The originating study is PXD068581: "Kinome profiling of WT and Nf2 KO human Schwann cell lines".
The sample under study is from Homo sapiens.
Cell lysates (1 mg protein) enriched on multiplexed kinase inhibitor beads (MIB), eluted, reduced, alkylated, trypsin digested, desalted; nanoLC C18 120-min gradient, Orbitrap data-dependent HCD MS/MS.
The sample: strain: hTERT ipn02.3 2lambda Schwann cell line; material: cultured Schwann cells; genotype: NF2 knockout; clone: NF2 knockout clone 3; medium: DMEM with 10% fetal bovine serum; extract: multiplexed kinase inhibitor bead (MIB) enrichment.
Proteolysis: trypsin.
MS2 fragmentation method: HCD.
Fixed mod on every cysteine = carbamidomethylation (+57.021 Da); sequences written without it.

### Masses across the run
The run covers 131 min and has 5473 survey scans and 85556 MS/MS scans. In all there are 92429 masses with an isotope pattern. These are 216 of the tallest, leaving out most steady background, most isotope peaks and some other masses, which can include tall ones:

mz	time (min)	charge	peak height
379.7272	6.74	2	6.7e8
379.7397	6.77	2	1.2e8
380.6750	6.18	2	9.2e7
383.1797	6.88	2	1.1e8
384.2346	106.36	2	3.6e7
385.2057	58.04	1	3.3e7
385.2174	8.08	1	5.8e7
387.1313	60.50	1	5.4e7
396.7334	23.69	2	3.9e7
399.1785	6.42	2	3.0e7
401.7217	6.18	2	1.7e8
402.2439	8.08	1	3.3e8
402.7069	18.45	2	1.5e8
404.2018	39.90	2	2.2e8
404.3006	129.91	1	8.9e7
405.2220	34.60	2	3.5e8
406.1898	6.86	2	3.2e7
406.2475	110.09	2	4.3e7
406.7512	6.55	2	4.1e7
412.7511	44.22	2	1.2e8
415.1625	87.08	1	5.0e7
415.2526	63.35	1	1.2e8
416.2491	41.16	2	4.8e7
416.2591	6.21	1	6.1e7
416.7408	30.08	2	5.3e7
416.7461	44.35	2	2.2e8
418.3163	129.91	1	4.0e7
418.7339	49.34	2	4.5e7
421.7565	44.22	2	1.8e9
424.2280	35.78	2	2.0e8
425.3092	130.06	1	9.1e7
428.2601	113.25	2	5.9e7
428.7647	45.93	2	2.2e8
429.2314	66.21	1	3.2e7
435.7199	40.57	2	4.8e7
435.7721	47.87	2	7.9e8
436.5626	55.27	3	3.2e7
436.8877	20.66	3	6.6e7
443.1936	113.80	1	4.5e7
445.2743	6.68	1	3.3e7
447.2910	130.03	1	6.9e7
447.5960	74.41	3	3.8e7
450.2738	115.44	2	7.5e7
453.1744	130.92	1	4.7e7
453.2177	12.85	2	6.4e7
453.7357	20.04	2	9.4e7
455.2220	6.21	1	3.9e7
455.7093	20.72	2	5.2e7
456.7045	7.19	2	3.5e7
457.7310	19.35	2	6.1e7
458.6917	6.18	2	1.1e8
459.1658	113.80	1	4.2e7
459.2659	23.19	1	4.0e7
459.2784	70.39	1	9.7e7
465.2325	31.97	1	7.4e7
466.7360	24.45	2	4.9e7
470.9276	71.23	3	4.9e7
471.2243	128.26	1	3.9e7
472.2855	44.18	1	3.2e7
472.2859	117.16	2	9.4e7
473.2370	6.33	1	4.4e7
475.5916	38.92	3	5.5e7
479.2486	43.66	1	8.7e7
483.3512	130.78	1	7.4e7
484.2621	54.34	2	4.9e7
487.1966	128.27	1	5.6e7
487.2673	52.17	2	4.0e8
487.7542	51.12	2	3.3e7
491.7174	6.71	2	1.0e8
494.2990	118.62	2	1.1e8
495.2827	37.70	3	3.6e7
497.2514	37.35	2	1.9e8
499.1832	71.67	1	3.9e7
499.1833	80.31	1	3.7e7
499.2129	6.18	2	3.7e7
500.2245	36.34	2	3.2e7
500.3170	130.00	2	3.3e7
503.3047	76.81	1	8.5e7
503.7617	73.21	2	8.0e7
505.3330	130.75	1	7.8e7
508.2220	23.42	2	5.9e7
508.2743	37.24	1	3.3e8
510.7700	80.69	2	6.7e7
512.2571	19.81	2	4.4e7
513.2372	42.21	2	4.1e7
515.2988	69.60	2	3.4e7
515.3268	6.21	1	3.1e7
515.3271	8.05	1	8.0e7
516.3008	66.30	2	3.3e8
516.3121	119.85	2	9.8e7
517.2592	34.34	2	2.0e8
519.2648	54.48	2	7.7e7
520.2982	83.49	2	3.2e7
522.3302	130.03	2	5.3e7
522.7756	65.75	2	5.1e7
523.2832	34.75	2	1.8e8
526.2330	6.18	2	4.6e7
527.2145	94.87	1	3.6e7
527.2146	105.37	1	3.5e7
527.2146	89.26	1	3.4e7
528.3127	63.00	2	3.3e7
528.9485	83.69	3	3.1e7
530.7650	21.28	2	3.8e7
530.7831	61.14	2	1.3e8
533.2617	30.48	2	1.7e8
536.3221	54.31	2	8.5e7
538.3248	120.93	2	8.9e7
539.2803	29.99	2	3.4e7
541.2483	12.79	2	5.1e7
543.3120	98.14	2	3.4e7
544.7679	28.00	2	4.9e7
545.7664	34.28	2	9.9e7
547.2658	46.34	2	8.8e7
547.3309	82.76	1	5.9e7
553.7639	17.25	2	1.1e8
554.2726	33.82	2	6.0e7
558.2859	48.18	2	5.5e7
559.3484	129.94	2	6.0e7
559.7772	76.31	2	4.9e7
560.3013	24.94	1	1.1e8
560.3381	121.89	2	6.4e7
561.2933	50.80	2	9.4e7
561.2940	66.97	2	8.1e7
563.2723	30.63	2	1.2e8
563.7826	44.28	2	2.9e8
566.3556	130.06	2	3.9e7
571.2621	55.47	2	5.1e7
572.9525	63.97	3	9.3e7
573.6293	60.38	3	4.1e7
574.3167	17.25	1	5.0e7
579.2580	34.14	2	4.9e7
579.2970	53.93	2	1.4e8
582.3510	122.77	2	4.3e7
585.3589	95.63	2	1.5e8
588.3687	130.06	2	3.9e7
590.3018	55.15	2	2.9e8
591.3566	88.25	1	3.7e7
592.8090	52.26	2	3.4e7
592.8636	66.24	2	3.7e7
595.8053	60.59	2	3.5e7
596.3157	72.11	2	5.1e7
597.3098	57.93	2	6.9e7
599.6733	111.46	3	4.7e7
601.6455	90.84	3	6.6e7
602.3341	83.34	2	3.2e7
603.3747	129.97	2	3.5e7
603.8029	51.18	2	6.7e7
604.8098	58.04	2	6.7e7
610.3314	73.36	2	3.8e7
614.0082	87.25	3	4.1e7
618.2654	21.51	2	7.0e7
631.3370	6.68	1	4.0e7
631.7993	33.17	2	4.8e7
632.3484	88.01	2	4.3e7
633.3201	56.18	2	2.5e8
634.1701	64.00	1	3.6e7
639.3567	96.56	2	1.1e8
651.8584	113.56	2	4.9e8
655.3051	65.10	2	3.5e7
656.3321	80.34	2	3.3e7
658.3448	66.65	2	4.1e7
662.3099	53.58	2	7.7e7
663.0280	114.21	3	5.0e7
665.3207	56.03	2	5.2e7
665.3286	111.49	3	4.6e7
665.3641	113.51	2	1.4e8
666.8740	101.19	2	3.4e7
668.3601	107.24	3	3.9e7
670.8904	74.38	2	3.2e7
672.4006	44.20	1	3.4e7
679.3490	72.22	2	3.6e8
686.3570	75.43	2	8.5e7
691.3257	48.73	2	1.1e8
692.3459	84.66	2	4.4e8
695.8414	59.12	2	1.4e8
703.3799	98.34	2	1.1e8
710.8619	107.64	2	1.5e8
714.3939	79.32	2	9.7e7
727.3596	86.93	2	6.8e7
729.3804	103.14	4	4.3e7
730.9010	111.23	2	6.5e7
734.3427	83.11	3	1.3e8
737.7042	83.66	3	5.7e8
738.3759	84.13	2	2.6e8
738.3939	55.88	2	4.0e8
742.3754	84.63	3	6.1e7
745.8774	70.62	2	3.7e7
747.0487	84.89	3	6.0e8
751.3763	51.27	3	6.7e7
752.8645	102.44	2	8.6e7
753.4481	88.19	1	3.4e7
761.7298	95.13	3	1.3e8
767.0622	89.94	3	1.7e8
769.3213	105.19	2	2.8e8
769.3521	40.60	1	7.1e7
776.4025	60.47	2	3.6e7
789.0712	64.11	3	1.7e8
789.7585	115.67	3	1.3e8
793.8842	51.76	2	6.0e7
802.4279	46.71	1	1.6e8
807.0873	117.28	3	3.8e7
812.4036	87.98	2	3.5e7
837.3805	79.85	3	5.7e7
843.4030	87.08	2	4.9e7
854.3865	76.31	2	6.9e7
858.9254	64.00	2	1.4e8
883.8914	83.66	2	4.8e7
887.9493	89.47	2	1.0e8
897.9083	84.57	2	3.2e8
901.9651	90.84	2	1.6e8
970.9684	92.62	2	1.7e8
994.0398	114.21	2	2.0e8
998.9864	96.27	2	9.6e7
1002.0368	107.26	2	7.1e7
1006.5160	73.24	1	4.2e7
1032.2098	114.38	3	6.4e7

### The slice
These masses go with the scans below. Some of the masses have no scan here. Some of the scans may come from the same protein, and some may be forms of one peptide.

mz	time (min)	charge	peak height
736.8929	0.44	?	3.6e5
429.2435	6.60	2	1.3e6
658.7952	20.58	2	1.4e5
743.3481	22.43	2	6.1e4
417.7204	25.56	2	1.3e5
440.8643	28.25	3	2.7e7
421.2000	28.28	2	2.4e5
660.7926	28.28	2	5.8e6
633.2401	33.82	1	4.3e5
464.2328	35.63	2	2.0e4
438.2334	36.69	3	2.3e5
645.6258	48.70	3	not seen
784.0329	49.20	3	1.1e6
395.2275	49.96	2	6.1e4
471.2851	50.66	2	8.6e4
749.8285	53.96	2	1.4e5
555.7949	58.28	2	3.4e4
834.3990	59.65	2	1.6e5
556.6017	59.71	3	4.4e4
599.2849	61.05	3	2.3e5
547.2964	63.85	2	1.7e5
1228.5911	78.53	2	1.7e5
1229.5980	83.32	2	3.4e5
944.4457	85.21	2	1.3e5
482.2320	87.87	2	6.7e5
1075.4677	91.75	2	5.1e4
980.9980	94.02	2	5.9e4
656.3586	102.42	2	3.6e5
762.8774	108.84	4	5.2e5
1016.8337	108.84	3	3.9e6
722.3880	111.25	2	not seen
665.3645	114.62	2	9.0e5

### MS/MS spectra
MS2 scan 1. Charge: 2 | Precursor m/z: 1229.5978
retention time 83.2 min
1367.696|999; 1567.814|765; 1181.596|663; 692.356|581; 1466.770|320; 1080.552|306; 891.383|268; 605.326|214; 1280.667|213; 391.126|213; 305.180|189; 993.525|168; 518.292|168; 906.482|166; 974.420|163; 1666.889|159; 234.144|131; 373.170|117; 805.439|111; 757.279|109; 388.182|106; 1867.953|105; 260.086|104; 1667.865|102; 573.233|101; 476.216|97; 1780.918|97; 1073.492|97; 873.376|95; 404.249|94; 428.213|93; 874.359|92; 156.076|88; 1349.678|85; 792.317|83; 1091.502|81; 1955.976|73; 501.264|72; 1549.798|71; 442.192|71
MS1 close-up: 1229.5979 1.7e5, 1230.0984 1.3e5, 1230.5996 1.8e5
Peak labels: {"1367.696": "y14", "1567.814": "y16", "1181.596": "y12", "692.356": "y7", "1466.770": "y15", "1080.552": "y11", "891.383": "b9", "605.326": "y6", "1280.667": "y13", "391.126": "b4", "305.180": "y3", "993.525": "y10", "518.292": "y5", "906.482": "y9", "974.420": "b10-H2O", "1666.889": "y17", "234.144": "y2", "373.170": "SGDL internal", "805.439": "y8", "388.182": "SSNV internal", "1867.953": "y19", "260.086": "SGD internal", "573.233": "b6-H2O", "1780.918": "y18", "1073.492": "b11-H2O", "873.376": "b9-H2O", "404.249": "y4", "874.359": "b9-NH3", "1349.678": "y14-H2O", "792.317": "b8", "1091.502": "b11", "501.264": "y5-NH3", "1549.798": "y16-H2O"}
Candidates, best first:
1) MSGDLSSNVTVSVTSSTISSNVASK	very strong

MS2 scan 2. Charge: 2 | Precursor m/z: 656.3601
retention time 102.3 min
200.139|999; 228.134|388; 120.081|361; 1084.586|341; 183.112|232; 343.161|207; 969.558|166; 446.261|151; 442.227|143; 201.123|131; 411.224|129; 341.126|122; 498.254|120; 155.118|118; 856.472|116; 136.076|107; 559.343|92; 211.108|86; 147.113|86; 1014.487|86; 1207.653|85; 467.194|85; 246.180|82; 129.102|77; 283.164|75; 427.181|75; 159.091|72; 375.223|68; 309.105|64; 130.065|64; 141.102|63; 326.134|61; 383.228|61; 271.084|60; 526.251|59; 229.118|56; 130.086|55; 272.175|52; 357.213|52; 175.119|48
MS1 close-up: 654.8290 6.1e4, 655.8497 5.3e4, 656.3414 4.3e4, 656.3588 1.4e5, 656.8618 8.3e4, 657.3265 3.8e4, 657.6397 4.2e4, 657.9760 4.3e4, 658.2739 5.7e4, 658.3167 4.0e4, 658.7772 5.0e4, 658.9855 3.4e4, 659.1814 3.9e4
Peak labels: {"200.139": "a2", "228.134": "b2", "1084.586": "y10", "183.112": "SI-H2O internal", "343.161": "b3", "969.558": "y9", "446.261": "y4", "201.123": "SI internal", "411.224": "LD[-18.0106]SI internal", "856.472": "y8", "559.343": "y5", "211.108": "b2-NH3", "147.113": "y1", "246.180": "y2", "129.102": "y1-H2O", "375.223": "y3", "326.134": "b3-NH3", "229.118": "LD internal", "130.086": "y1-NH3", "357.213": "y3-H2O"}
Candidates, best first:
1) NLDLD[-18.0106]SIIAEVK	weak
2) NLDLDS[-18.0106]IIAEVK	weak

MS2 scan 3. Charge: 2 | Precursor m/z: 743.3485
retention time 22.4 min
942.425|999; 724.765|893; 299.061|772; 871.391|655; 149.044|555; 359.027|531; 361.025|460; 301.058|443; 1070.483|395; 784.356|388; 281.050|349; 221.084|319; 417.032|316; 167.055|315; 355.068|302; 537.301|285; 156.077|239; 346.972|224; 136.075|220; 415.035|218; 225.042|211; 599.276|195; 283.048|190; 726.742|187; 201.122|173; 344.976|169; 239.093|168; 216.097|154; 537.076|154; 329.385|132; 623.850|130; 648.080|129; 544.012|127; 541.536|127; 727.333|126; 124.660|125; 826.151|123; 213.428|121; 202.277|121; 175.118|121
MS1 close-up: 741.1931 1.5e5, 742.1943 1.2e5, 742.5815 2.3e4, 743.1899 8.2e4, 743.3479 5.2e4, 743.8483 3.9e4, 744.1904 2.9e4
Peak labels: {"942.425": "y9", "871.391": "y8", "1070.483": "y10", "784.356": "y7", "136.075": "Y immonium", "599.276": "y5", "201.122": "b2", "216.097": "ASG internal", "727.333": "y6", "175.118": "y1"}
Candidates, best first:
1) LSSQQASGQSYSSR	very strong

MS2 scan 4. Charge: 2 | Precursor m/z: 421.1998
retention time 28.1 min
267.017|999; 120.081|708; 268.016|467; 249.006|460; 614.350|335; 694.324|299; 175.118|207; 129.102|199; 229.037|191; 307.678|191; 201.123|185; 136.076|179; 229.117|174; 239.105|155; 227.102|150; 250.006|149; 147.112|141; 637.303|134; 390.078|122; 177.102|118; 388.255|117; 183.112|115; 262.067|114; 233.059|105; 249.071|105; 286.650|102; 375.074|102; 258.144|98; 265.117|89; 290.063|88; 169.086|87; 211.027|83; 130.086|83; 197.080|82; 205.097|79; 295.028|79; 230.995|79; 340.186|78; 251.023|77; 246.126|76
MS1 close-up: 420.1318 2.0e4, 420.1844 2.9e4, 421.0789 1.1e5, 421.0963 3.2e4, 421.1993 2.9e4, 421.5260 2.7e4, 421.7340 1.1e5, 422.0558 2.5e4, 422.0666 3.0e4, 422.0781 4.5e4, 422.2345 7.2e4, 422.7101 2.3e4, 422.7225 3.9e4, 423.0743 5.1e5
Peak labels: {"120.081": "F immonium", "694.324": "y8", "175.118": "y1", "637.303": "y7", "177.102": "a2", "205.097": "b2"}
Candidates, best first:
1) FGGGGFGSR	weak

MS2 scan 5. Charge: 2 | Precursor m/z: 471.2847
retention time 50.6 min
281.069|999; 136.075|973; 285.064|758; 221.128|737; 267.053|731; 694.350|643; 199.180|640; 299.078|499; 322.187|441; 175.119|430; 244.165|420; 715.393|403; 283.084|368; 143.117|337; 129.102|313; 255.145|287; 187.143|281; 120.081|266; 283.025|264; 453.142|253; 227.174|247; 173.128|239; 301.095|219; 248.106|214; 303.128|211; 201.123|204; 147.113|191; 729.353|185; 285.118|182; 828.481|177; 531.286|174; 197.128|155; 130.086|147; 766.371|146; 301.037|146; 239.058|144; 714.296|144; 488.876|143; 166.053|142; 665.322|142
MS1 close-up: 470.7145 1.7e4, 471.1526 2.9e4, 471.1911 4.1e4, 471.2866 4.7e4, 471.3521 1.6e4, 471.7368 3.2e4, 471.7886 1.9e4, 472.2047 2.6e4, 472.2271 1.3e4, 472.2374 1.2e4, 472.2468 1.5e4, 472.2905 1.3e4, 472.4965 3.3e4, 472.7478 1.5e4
Peak labels: {"199.180": "a2", "244.165": "y2", "715.393": "y7", "129.102": "y1-H2O", "227.174": "b2", "147.113": "y1", "828.481": "y8", "130.086": "y1-NH3"}
Candidates, best first:
1) ILAAESLPK	moderate

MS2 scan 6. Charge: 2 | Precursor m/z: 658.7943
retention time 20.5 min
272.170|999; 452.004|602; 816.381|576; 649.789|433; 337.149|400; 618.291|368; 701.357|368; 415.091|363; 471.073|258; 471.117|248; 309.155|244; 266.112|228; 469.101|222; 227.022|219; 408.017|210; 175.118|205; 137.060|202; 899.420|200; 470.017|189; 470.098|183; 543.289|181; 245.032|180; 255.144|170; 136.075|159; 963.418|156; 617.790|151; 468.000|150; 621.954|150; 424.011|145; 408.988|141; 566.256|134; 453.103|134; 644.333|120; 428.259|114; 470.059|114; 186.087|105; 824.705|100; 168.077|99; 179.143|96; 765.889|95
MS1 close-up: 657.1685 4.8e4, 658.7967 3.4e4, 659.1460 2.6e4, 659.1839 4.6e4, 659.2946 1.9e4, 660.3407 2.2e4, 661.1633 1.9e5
Peak labels: {"272.170": "y2", "816.381": "y8", "649.789": "p-H2O++", "337.149": "b4-NH3", "701.357": "y7", "266.112": "b3-NH3", "175.118": "y1", "899.420": "y9-CH4SO", "543.289": "y5", "255.144": "a3", "963.418": "y9", "566.256": "y11++", "644.333": "y6", "186.087": "b2", "168.077": "b2-H2O"}
Candidates, best first:
1) QGPAM[+15.9949]DGTAAEPR	very strong

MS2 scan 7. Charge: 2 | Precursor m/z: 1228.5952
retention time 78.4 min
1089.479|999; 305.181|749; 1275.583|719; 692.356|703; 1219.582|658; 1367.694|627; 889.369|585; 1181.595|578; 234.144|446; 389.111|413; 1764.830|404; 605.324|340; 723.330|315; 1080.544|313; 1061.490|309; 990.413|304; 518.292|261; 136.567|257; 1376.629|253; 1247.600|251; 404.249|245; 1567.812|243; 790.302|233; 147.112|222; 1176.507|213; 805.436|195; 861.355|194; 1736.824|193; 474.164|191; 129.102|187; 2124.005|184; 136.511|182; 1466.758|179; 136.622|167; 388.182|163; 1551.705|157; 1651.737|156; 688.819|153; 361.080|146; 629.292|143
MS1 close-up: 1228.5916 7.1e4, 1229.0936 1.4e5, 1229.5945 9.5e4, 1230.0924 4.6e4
Peak labels: {"1089.479": "b11", "305.181": "y3", "1275.583": "b13", "692.356": "y7", "1219.582": "p-H2O++", "1367.694": "y14", "889.369": "b9", "1181.595": "y12", "234.144": "y2", "389.111": "b4", "1764.830": "b18", "605.324": "y6", "1080.544": "y11", "1061.490": "a11", "990.413": "b10", "518.292": "y5", "1376.629": "b14", "404.249": "y4", "1567.812": "y16", "790.302": "b8", "147.112": "y1", "1176.507": "b12", "805.436": "y8", "1736.824": "a18", "129.102": "y1-H2O", "1466.758": "y15", "388.182": "SSNV internal", "1651.737": "b17"}
Candidates, best first:
1) M[+15.9949]SGD[-18.0106]LSSNVTVSVTSSTISSNVASK	weak
2) M[+15.9949]S[-18.0106]GDLSSNVTVSVTSSTISSNVASK	weak

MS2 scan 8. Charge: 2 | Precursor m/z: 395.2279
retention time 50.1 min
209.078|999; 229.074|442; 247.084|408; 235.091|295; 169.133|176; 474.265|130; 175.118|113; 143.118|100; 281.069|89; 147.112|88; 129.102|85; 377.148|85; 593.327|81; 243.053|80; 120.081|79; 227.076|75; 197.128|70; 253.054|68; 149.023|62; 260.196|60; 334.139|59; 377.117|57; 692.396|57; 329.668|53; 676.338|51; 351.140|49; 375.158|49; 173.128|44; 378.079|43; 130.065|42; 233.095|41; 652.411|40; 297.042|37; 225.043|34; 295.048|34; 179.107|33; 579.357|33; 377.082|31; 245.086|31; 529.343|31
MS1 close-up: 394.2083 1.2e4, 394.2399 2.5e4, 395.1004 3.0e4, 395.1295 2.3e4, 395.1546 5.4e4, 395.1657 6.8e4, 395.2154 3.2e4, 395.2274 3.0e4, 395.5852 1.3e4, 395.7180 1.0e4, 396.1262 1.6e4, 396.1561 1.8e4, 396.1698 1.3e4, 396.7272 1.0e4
Peak labels: {"169.133": "a2", "147.112": "y1", "129.102": "y1-H2O", "593.327": "y5", "120.081": "F immonium", "197.128": "b2", "260.196": "y2", "692.396": "y6"}
Candidates, best first:
1) PVFGELK	weak

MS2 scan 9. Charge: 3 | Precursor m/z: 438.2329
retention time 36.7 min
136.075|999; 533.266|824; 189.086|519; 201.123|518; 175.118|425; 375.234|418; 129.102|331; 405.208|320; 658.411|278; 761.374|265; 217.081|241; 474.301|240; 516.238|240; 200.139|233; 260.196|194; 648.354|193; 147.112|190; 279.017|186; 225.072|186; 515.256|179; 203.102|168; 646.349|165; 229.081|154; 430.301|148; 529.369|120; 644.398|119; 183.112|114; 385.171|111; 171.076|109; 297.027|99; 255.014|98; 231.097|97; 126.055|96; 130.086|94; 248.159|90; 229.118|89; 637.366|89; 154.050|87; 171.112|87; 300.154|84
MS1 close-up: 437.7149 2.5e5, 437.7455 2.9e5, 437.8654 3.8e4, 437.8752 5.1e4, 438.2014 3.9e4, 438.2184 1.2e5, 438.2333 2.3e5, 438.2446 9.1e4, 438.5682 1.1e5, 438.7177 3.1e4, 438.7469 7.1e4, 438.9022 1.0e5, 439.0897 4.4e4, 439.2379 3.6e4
Peak labels: {"136.075": "Y immonium", "175.118": "y1", "375.234": "y3", "474.301": "y4", "385.171": "PTGE internal", "637.366": "y5"}
Candidates, best first:
1) YKPTGEYVTVR	strong

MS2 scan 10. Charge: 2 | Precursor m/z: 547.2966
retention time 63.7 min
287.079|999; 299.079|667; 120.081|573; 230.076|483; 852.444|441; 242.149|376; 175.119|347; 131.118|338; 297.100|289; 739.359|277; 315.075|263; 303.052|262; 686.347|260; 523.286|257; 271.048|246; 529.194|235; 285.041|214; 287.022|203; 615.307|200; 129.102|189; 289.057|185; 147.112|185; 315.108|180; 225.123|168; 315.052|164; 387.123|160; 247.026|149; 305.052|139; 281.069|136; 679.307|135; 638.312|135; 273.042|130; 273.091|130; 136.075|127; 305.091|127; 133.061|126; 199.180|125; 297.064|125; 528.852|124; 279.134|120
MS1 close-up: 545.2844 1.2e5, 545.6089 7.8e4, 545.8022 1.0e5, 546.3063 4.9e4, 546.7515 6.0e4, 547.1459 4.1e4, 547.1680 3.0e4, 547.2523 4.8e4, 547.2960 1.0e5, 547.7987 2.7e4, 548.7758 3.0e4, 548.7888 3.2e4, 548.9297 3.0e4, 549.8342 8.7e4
Peak labels: {"120.081": "F immonium", "852.444": "y8", "242.149": "b2", "739.359": "y7", "523.286": "y5", "129.102": "y1-H2O", "147.112": "y1", "225.123": "b2-NH3", "638.312": "y6"}
Candidates, best first:
1) IQITDFGTAK	very strong

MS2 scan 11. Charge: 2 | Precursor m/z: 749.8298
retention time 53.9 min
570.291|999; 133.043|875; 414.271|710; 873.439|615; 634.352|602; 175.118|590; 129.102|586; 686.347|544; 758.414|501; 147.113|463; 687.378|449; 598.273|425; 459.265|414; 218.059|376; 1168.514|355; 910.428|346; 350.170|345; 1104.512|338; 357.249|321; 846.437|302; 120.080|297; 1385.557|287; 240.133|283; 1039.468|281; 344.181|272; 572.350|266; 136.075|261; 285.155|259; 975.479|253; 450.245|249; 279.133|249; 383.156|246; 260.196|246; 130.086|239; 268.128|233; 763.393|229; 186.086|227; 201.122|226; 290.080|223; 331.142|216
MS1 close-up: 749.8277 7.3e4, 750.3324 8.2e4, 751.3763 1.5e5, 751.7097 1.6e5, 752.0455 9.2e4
Peak labels: {"133.043": "C(cam) immonium", "414.271": "y4", "634.352": "y6", "129.102": "y1-H2O", "147.113": "y1", "1168.514": "y10", "910.428": "y8", "1104.512": "y10-CH4SO", "357.249": "y3", "846.437": "y8-CH4SO", "1385.557": "y12", "1039.468": "y9", "136.075": "Y immonium", "975.479": "y9-CH4SO", "260.196": "y2", "130.086": "y1-NH3", "763.393": "y7", "331.142": "b3"}
Candidates, best first:
1) LGCEEM[+15.9949]EGYGPLK	very strong

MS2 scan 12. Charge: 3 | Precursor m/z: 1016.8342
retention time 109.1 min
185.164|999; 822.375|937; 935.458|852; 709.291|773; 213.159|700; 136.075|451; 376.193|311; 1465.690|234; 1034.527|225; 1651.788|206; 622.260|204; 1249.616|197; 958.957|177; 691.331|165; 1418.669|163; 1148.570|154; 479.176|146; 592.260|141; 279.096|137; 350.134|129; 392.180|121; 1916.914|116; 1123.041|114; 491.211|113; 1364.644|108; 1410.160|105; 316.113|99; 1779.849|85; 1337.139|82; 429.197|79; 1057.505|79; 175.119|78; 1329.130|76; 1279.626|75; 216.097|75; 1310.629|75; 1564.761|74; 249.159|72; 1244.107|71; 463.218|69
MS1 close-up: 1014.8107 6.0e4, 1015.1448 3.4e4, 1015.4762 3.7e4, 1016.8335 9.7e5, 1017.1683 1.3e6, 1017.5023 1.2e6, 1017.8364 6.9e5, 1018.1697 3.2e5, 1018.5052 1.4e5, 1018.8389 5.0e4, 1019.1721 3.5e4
Peak labels: {"185.164": "a2", "822.375": "y7", "935.458": "y8", "709.291": "y6", "213.159": "b2", "136.075": "Y immonium", "376.193": "y3", "1465.690": "y13", "1034.527": "y9", "1651.788": "y15", "622.260": "y5", "1249.616": "y11", "958.957": "y17++", "691.331": "b6", "1418.669": "y25++", "1148.570": "y10", "479.176": "YDAE internal", "279.096": "YD internal", "350.134": "YDA internal", "392.180": "LYD internal", "1916.914": "y17", "1123.041": "y20++", "1364.644": "y12", "1410.160": "y25-NH3++", "316.113": "DAE internal", "1779.849": "y16", "429.197": "DAEI internal", "175.119": "y1", "216.097": "SQ internal", "1564.761": "y14", "1244.107": "y22++", "463.218": "LYDA internal"}
Candidates, best first:
1) VLYDAEISQIHQSVTDTNVILSMDNSR	very strong

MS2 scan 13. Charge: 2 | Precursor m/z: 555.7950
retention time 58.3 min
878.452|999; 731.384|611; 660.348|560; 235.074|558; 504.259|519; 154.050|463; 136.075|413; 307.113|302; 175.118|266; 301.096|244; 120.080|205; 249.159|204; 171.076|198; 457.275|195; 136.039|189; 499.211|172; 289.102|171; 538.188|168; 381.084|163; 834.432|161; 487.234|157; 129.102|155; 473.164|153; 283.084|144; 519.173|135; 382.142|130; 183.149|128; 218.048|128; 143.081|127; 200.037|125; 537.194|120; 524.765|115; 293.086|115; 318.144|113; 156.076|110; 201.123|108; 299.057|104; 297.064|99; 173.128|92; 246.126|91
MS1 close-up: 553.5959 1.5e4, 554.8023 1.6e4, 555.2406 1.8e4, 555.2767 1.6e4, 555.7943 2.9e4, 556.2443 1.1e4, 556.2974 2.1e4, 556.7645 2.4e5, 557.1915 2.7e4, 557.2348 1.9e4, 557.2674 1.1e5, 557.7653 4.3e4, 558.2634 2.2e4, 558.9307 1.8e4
Peak labels: {"136.075": "Y immonium", "249.159": "a2", "457.275": "y4", "834.432": "y7", "129.102": "y1-H2O"}
Candidates, best first:
1) LYYVDPVNK	weak

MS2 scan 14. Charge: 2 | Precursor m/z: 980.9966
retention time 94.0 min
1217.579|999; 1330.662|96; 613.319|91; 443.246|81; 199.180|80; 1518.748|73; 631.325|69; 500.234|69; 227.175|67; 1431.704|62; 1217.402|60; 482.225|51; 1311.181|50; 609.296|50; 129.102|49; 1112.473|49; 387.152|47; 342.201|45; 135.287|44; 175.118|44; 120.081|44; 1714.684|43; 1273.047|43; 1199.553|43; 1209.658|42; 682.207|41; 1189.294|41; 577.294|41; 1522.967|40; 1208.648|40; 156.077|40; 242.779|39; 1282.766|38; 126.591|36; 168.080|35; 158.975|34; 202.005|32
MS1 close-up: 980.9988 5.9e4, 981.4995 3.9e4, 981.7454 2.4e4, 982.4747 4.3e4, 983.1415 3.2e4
Peak labels: {"1217.579": "y11", "1330.662": "y12", "613.319": "b6-H2O", "443.246": "b4", "199.180": "a2", "1518.748": "y14", "631.325": "b6", "227.175": "b2", "1431.704": "y13", "609.296": "y11++", "342.201": "b3", "175.118": "y1", "1199.553": "y11-H2O"}
Candidates, best first:
1) LLDTSTIPAEELTMSPSR	strong

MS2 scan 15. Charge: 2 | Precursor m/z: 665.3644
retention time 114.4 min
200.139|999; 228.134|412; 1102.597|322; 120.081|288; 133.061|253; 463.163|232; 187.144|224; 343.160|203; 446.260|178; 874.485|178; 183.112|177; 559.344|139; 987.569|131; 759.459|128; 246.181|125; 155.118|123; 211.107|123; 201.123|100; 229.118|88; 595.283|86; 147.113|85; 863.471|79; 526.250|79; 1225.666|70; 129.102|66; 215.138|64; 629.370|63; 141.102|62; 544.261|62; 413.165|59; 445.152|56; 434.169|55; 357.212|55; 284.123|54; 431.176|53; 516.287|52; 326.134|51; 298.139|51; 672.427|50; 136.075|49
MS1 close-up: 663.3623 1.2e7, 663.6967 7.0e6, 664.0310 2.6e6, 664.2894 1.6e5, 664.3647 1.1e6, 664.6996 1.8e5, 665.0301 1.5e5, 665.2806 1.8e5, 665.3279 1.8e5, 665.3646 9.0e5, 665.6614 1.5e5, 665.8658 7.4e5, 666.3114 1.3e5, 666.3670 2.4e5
Peak labels: {"200.139": "a2", "228.134": "b2", "1102.597": "y10", "343.160": "b3", "446.260": "y4", "874.485": "y8", "183.112": "SI-H2O internal", "559.344": "y5", "987.569": "y9", "759.459": "y7", "246.181": "y2", "211.107": "b2-NH3", "201.123": "SI internal", "229.118": "LD internal", "147.113": "y1", "129.102": "y1-H2O", "357.212": "y3-H2O", "431.176": "DLDS internal", "326.134": "b3-NH3", "672.427": "y6"}
Candidates, best first:
1) NLDLDSIIAEVK	very strong
Likely also present: THNLEPYFESFINNLR, charge 3, m/z 665.33; its peaks: y4 516.287, b5 595.283, y5 629.370, y7 863.471

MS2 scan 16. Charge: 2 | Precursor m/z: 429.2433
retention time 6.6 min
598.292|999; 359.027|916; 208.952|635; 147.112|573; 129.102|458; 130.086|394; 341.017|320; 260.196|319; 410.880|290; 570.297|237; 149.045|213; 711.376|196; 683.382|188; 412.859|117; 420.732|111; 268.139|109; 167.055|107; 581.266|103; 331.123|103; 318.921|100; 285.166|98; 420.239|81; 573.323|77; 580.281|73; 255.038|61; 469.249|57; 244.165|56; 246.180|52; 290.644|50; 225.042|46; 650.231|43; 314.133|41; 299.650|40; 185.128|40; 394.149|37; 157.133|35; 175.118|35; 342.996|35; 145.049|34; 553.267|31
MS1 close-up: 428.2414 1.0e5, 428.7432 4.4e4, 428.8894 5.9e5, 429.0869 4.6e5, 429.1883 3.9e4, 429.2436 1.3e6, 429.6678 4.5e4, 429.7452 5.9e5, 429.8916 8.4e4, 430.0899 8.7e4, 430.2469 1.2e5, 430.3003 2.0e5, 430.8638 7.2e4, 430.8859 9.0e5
Peak labels: {"598.292": "b5", "147.112": "y1", "129.102": "y1-H2O", "130.086": "y1-NH3", "260.196": "y2", "570.297": "a5", "711.376": "b6", "683.382": "a6", "420.732": "p-NH3++", "268.139": "b2-NH3", "581.266": "b5-NH3", "285.166": "b2", "420.239": "p-H2O++", "573.323": "y5", "580.281": "b5-H2O", "469.249": "b4", "290.644": "b5-H2O++", "314.133": "PSE internal", "299.650": "b5++"}
Candidates, best first:
1) QRPSEIK	very strong

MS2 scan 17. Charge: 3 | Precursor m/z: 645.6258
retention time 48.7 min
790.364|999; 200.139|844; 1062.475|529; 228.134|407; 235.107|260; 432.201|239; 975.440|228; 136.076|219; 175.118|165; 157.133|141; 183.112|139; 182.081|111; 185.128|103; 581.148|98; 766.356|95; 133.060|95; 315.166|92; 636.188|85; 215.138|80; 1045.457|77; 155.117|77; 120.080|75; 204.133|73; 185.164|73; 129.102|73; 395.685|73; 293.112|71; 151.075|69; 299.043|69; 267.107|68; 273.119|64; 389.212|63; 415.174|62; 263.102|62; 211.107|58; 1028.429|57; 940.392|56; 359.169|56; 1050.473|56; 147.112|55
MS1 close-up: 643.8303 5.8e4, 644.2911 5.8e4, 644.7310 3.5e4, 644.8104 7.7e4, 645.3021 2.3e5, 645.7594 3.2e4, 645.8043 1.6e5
Peak labels: nothing assigned
Candidates, best first: not identified

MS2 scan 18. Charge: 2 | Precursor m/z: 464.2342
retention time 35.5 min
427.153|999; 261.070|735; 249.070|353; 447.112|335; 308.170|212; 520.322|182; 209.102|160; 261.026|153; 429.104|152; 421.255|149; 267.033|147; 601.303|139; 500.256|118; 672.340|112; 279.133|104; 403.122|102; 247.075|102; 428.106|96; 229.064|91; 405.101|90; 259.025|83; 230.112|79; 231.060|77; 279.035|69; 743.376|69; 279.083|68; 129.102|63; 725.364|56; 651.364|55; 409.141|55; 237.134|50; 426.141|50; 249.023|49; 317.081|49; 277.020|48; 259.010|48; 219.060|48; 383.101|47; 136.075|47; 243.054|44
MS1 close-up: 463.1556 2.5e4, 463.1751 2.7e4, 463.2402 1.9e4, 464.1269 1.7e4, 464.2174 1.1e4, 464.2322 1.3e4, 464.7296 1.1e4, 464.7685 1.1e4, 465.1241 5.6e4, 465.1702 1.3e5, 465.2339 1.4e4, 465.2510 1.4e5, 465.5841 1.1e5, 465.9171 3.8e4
Peak labels: {"601.303": "y6", "230.112": "b3"}
Candidates, best first:
1) ATGPSGGQPR	weak

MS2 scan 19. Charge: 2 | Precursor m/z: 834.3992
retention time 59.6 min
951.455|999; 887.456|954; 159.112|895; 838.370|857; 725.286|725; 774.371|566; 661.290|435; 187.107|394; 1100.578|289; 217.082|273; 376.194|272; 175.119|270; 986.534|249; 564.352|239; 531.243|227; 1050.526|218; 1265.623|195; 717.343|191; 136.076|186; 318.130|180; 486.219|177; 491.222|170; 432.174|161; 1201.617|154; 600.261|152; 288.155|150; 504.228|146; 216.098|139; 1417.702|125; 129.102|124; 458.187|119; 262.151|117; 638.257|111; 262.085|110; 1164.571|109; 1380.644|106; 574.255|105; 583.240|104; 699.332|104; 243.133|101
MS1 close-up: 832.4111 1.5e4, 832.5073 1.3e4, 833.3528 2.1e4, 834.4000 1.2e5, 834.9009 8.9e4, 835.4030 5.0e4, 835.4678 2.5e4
Peak labels: {"951.455": "y8", "887.456": "y8-CH4SO", "159.112": "a2", "838.370": "y7", "725.286": "y6", "774.371": "y7-CH4SO", "661.290": "y6-CH4SO", "187.107": "b2", "217.082": "TD internal", "376.194": "y3", "175.119": "y1", "1050.526": "y9", "1265.623": "y11", "717.343": "b7", "318.130": "TDT internal", "486.219": "b5-H2O", "491.222": "y4", "432.174": "TDTN internal", "1201.617": "y11-CH4SO", "600.261": "b6-H2O", "288.155": "b3", "504.228": "b5", "216.098": "TN internal", "262.151": "y2", "638.257": "y5", "1164.571": "y10", "1380.644": "y12", "574.255": "y5-CH4SO", "699.332": "b7-H2O"}
Candidates, best first:
1) SVTDTNVILSM[+15.9949]DNSR	very strong

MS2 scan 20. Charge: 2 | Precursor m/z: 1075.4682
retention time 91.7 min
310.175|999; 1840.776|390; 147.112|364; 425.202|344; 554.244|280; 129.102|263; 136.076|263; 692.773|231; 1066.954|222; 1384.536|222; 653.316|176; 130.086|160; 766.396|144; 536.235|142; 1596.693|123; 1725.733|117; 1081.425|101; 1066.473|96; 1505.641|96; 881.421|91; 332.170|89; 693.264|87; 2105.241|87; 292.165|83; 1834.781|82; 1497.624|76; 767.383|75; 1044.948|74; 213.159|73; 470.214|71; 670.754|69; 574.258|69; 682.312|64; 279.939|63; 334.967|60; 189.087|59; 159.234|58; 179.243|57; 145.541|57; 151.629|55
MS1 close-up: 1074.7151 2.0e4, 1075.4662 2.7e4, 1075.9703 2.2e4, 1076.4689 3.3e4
Peak labels: {"310.175": "y2", "1840.776": "b16", "147.112": "y1", "425.202": "y3", "554.244": "y4", "129.102": "y1-H2O", "136.076": "Y immonium", "1066.954": "p-NH3++", "1384.536": "b12", "653.316": "y5", "130.086": "y1-NH3", "766.396": "y6", "536.235": "y4-H2O", "1596.693": "b14", "1725.733": "b15", "1066.473": "p-H2O++", "881.421": "y7", "292.165": "y2-H2O", "1497.624": "b13", "213.159": "LV internal", "189.087": "b2"}
Candidates, best first:
1) TSQNSELNNMQDLVEDYK + a sodium ion in place of a proton (+21.982 Da) (site open)	weak

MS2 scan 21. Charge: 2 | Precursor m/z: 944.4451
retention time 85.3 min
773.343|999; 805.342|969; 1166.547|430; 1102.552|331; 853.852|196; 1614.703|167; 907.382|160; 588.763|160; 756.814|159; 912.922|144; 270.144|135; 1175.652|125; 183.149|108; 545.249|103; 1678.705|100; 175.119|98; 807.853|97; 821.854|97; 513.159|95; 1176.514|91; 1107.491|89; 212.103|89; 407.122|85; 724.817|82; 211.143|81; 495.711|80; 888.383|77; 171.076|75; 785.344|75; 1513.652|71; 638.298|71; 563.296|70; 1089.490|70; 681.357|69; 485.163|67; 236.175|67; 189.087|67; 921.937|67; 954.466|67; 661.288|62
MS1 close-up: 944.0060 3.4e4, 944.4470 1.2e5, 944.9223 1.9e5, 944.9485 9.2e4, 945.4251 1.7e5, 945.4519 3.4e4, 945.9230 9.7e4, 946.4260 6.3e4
Peak labels: {"907.382": "b9", "1176.514": "b12-H2O", "1107.491": "b11", "407.122": "b4", "171.076": "b2-CH4SO", "1089.490": "b11-H2O"}
Candidates, best first:
1) M[+15.9949]SGDLSSNVTVSVTSSTIS	weak

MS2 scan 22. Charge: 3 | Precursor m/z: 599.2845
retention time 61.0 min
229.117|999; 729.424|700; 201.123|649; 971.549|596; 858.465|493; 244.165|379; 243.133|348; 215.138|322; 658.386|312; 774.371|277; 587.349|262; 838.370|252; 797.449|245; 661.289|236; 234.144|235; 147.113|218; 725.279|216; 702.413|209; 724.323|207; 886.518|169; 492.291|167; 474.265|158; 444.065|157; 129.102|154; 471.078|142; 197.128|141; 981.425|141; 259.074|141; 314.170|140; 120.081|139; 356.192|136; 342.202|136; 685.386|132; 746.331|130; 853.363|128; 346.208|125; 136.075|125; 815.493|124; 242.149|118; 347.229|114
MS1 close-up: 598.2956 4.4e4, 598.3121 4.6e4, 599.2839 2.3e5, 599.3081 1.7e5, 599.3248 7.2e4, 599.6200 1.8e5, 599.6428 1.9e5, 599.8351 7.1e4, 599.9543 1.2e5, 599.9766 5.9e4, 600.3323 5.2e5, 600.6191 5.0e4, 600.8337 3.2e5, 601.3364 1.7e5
Peak labels: {"774.371": "y7-CH4SO", "838.370": "y7", "661.289": "y6-CH4SO", "725.279": "y6", "746.331": "b7"}
Candidates, best first:
1) QSVTDTNVILSM[+15.9949]DNSR	weak
2) KIYSGDYYRQGCASK	very weak

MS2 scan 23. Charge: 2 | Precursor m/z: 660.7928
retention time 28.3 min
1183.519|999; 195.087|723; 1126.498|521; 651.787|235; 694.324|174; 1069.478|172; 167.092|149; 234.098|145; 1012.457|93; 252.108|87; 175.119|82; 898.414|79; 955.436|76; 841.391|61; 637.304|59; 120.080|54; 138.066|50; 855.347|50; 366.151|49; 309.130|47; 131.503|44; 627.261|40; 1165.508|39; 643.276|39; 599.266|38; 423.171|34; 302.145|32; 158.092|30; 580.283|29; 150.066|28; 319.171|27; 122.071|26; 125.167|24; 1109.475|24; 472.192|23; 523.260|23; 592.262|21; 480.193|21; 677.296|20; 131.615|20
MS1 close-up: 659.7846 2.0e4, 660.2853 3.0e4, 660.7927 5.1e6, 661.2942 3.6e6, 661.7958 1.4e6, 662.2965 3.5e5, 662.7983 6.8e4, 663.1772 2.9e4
Peak labels: {"1183.519": "y15", "195.087": "b2", "1126.498": "y14", "651.787": "p-H2O++", "694.324": "y8", "1069.478": "y13", "167.092": "a2", "234.098": "b3-H2O", "1012.457": "y12", "252.108": "b3", "175.119": "y1", "898.414": "y10", "955.436": "y11", "841.391": "y9", "637.304": "y7", "120.080": "F immonium", "855.347": "b12", "366.151": "b5", "309.130": "b4", "627.261": "b8", "1165.508": "y15-H2O", "599.266": "a8", "423.171": "b6", "302.145": "y3-NH3", "158.092": "y1-NH3", "580.283": "y6", "319.171": "y3", "1109.475": "y14-NH3", "523.260": "y5", "592.262": "y15++", "480.193": "b7", "677.296": "y8-NH3"}
Candidates, best first:
1) HGGGGGGFGGGGFGSR	very strong

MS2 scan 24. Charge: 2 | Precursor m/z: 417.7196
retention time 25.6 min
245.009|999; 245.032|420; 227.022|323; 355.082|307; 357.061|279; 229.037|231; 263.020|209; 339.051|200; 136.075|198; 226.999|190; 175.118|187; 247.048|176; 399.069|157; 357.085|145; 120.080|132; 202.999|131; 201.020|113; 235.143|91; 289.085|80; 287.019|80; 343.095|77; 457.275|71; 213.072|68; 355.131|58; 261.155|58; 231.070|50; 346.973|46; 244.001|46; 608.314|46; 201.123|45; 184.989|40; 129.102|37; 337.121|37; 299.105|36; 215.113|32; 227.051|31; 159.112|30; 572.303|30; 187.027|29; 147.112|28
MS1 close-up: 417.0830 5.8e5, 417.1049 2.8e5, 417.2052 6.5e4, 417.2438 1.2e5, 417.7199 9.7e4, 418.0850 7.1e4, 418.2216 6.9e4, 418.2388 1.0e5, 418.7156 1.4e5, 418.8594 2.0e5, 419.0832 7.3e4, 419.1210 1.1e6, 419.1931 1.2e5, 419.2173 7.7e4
Peak labels: {"136.075": "Y immonium", "235.143": "a2", "457.275": "y4", "261.155": "y2", "129.102": "y1-H2O", "572.303": "y5", "147.112": "y1"}
Candidates, best first:
1) YVDPVNK	moderate

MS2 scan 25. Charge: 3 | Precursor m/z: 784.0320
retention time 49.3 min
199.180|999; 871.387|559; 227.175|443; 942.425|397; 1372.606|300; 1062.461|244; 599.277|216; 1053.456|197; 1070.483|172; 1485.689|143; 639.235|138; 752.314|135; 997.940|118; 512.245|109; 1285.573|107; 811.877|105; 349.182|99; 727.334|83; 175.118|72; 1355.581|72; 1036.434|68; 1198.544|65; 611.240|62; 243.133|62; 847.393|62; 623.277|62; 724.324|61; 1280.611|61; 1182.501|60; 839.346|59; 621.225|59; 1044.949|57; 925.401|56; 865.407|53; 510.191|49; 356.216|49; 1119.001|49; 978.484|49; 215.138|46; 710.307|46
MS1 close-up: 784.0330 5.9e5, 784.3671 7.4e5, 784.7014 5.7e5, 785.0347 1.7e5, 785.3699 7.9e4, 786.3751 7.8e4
Against scan 3, this peptide measures about 864.39 Da heavier. Recurring here: that scan's y1, y5, y6, y8, y9 and y10.
Peak labels: {"199.180": "a2", "871.387": "y8", "227.175": "b2", "942.425": "y9", "1372.606": "y13", "1062.461": "y20++", "599.277": "y5", "1053.456": "y10-NH3", "1070.483": "y10", "1485.689": "y14", "997.940": "y19++", "512.245": "y4", "1285.573": "y12", "811.877": "y15++", "349.182": "y3", "727.334": "y6", "175.118": "y1", "1355.581": "y13-NH3", "1198.544": "y11", "243.133": "LE internal", "847.393": "y16++", "1280.611": "b12", "925.401": "y9-NH3", "865.407": "b8", "356.216": "b3", "1119.001": "y21++", "978.484": "b9", "215.138": "LE-CO internal", "710.307": "y6-NH3"}
Candidates, best first:
1) LLEGEDAHLSSQQASGQSYSSR	very strong

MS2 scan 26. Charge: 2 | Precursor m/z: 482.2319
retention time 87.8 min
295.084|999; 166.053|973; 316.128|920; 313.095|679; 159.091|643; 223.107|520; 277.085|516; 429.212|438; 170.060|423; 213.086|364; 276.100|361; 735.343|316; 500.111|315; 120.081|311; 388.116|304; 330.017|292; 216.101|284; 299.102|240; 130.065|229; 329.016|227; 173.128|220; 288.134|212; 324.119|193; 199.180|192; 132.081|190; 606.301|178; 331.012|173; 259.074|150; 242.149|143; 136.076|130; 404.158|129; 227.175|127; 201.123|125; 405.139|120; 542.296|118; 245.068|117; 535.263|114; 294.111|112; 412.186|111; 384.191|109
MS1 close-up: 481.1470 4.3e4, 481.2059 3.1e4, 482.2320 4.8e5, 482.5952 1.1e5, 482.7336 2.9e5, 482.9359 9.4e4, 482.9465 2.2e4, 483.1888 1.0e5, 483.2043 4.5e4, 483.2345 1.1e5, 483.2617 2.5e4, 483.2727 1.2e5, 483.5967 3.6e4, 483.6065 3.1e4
Peak labels: {"166.053": "y1", "316.128": "b2", "159.091": "W immonium", "277.085": "y2-NH3", "429.212": "b3", "276.100": "y2-H2O", "288.134": "a2", "404.158": "y3-H2O", "405.139": "y3-NH3", "542.296": "b4", "294.111": "y2"}
Candidates, best first:
1) WELLQQM[+15.9949]	very strong

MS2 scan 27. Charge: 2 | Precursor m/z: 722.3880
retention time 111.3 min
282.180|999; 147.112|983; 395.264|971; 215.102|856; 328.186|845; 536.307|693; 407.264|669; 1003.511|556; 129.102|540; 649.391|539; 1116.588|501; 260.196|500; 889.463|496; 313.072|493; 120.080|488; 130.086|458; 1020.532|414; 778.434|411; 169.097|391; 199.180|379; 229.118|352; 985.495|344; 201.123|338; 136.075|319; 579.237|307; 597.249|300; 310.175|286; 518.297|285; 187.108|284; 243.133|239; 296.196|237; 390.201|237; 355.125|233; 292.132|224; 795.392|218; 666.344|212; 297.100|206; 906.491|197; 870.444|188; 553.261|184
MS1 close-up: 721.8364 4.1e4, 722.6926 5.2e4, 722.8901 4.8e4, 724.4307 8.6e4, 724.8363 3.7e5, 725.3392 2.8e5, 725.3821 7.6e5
Peak labels: nothing assigned
Candidates, best first: unknown

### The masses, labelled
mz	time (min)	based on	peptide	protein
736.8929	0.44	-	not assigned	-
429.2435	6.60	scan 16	QRPSEIK	KRT16 (or a close relative), a contaminant
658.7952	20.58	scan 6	QGPAM[+15.9949]DGTAAEPR	PDPK1 (or a close relative)
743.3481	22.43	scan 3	LSSQQASGQSYSSR	KRT16 (or a close relative), a contaminant
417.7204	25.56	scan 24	YVDPVNK (uncertain)	PDPK1, if the peptide is right
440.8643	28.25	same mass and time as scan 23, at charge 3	HGGGGGGFGGGGFGSR	KRT2 (or a close relative), a contaminant
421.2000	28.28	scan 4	FGGGGFGSR (uncertain)	KRT2 (or a close relative), a contaminant, if the peptide is right
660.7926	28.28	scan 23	HGGGGGGFGGGGFGSR	KRT2 (or a close relative), a contaminant
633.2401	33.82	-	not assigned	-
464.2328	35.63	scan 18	ATGPSGGQPR (uncertain)	AATK, if the peptide is right
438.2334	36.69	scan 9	YKPTGEYVTVR	STRADA
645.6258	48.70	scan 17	not assigned	-
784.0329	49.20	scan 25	LLEGEDAHLSSQQASGQSYSSR	KRT16 (or a close relative), a contaminant
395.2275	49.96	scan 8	PVFGELK (only a guess)	STK25, if the peptide is right
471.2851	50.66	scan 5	ILAAESLPK (uncertain)	COL6A3, if the peptide is right
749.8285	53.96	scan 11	LGCEEM[+15.9949]EGYGPLK	PDPK1 (or a close relative)
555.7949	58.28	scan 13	LYYVDPVNK (only a guess)	PDPK1, if the peptide is right
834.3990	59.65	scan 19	SVTDTNVILSM[+15.9949]DNSR	KRT2 (or a close relative), a contaminant
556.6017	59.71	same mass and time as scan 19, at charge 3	SVTDTNVILSM[+15.9949]DNSR	KRT2 (or a close relative), a contaminant
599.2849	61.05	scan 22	QSVTDTNVILSM[+15.9949]DNSR (uncertain)	KRT2 (or a close relative), a contaminant, if the peptide is right
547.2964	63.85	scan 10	IQITDFGTAK	PDPK1 (or a close relative)
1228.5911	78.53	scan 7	M[+15.9949]SGD[-18.0106]LSSNVTVSVTSSTISSNVASK (site uncertain)	KRT2 (or a close relative), a contaminant
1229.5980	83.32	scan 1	MSGDLSSNVTVSVTSSTISSNVASK	KRT2 (or a close relative), a contaminant
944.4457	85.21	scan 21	M[+15.9949]SGDLSSNVTVSVTSSTIS (uncertain)	KRT2 (or a close relative), a contaminant, if the peptide is right
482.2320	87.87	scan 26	WELLQQM[+15.9949]	KRT2 (or a close relative), a contaminant
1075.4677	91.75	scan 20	TSQNSELNNMQDLVEDYK, carrying a sodium ion in place of a proton (+21.982 Da) at an undetermined site (only a guess)	KRT2 (or a close relative), a contaminant, if the peptide is right
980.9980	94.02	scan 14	LLDTSTIPAEELTMSPSR	STRADA
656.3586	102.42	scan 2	NLDLD[-18.0106]SIIAEVK (site uncertain)	KRT2 (or a close relative), a contaminant
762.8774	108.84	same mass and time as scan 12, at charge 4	VLYDAEISQIHQSVTDTNVILSMDNSR	KRT2 (or a close relative), a contaminant
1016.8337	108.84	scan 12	VLYDAEISQIHQSVTDTNVILSMDNSR	KRT2 (or a close relative), a contaminant
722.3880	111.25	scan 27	not assigned	-
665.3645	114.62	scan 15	NLDLDSIIAEVK	KRT2 (or a close relative), a contaminant

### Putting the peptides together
- Scans 1, 2, 7, 12, 15, 19, 23 and 26: 6 peptides of Keratin, type II cytoskeletal 2 epidermal (KRT2, P35908), a common contaminant. These scans cover residues 46-61, 210-216, 315-353 and 491-515 of its 639 residues. 1 of the peptides could also come from a close relative. Scans 4, 20, 21 and 22 may belong here too.
- Scans 3, 16 and 25: 3 peptides of Keratin, type I cytoskeletal 16 (KRT16, P08779), a common contaminant. These scans cover residues 156-162 and 420-441 of its 473 residues.
- Scans 6, 10 and 11: 3 peptides of 3-phosphoinositide-dependent protein kinase 1 (PDPK1, O15530). These scans cover residues 47-59, 219-228 and 325-337 of its 556 residues. Each could also come from a close relative. Scans 13 and 24 may belong here too.
- Scans 9 and 14: 2 peptides of STE20-related kinase adapter protein alpha (STRADA, Q7RTN6). These scans cover residues 90-100 and 299-316 of its 431 residues.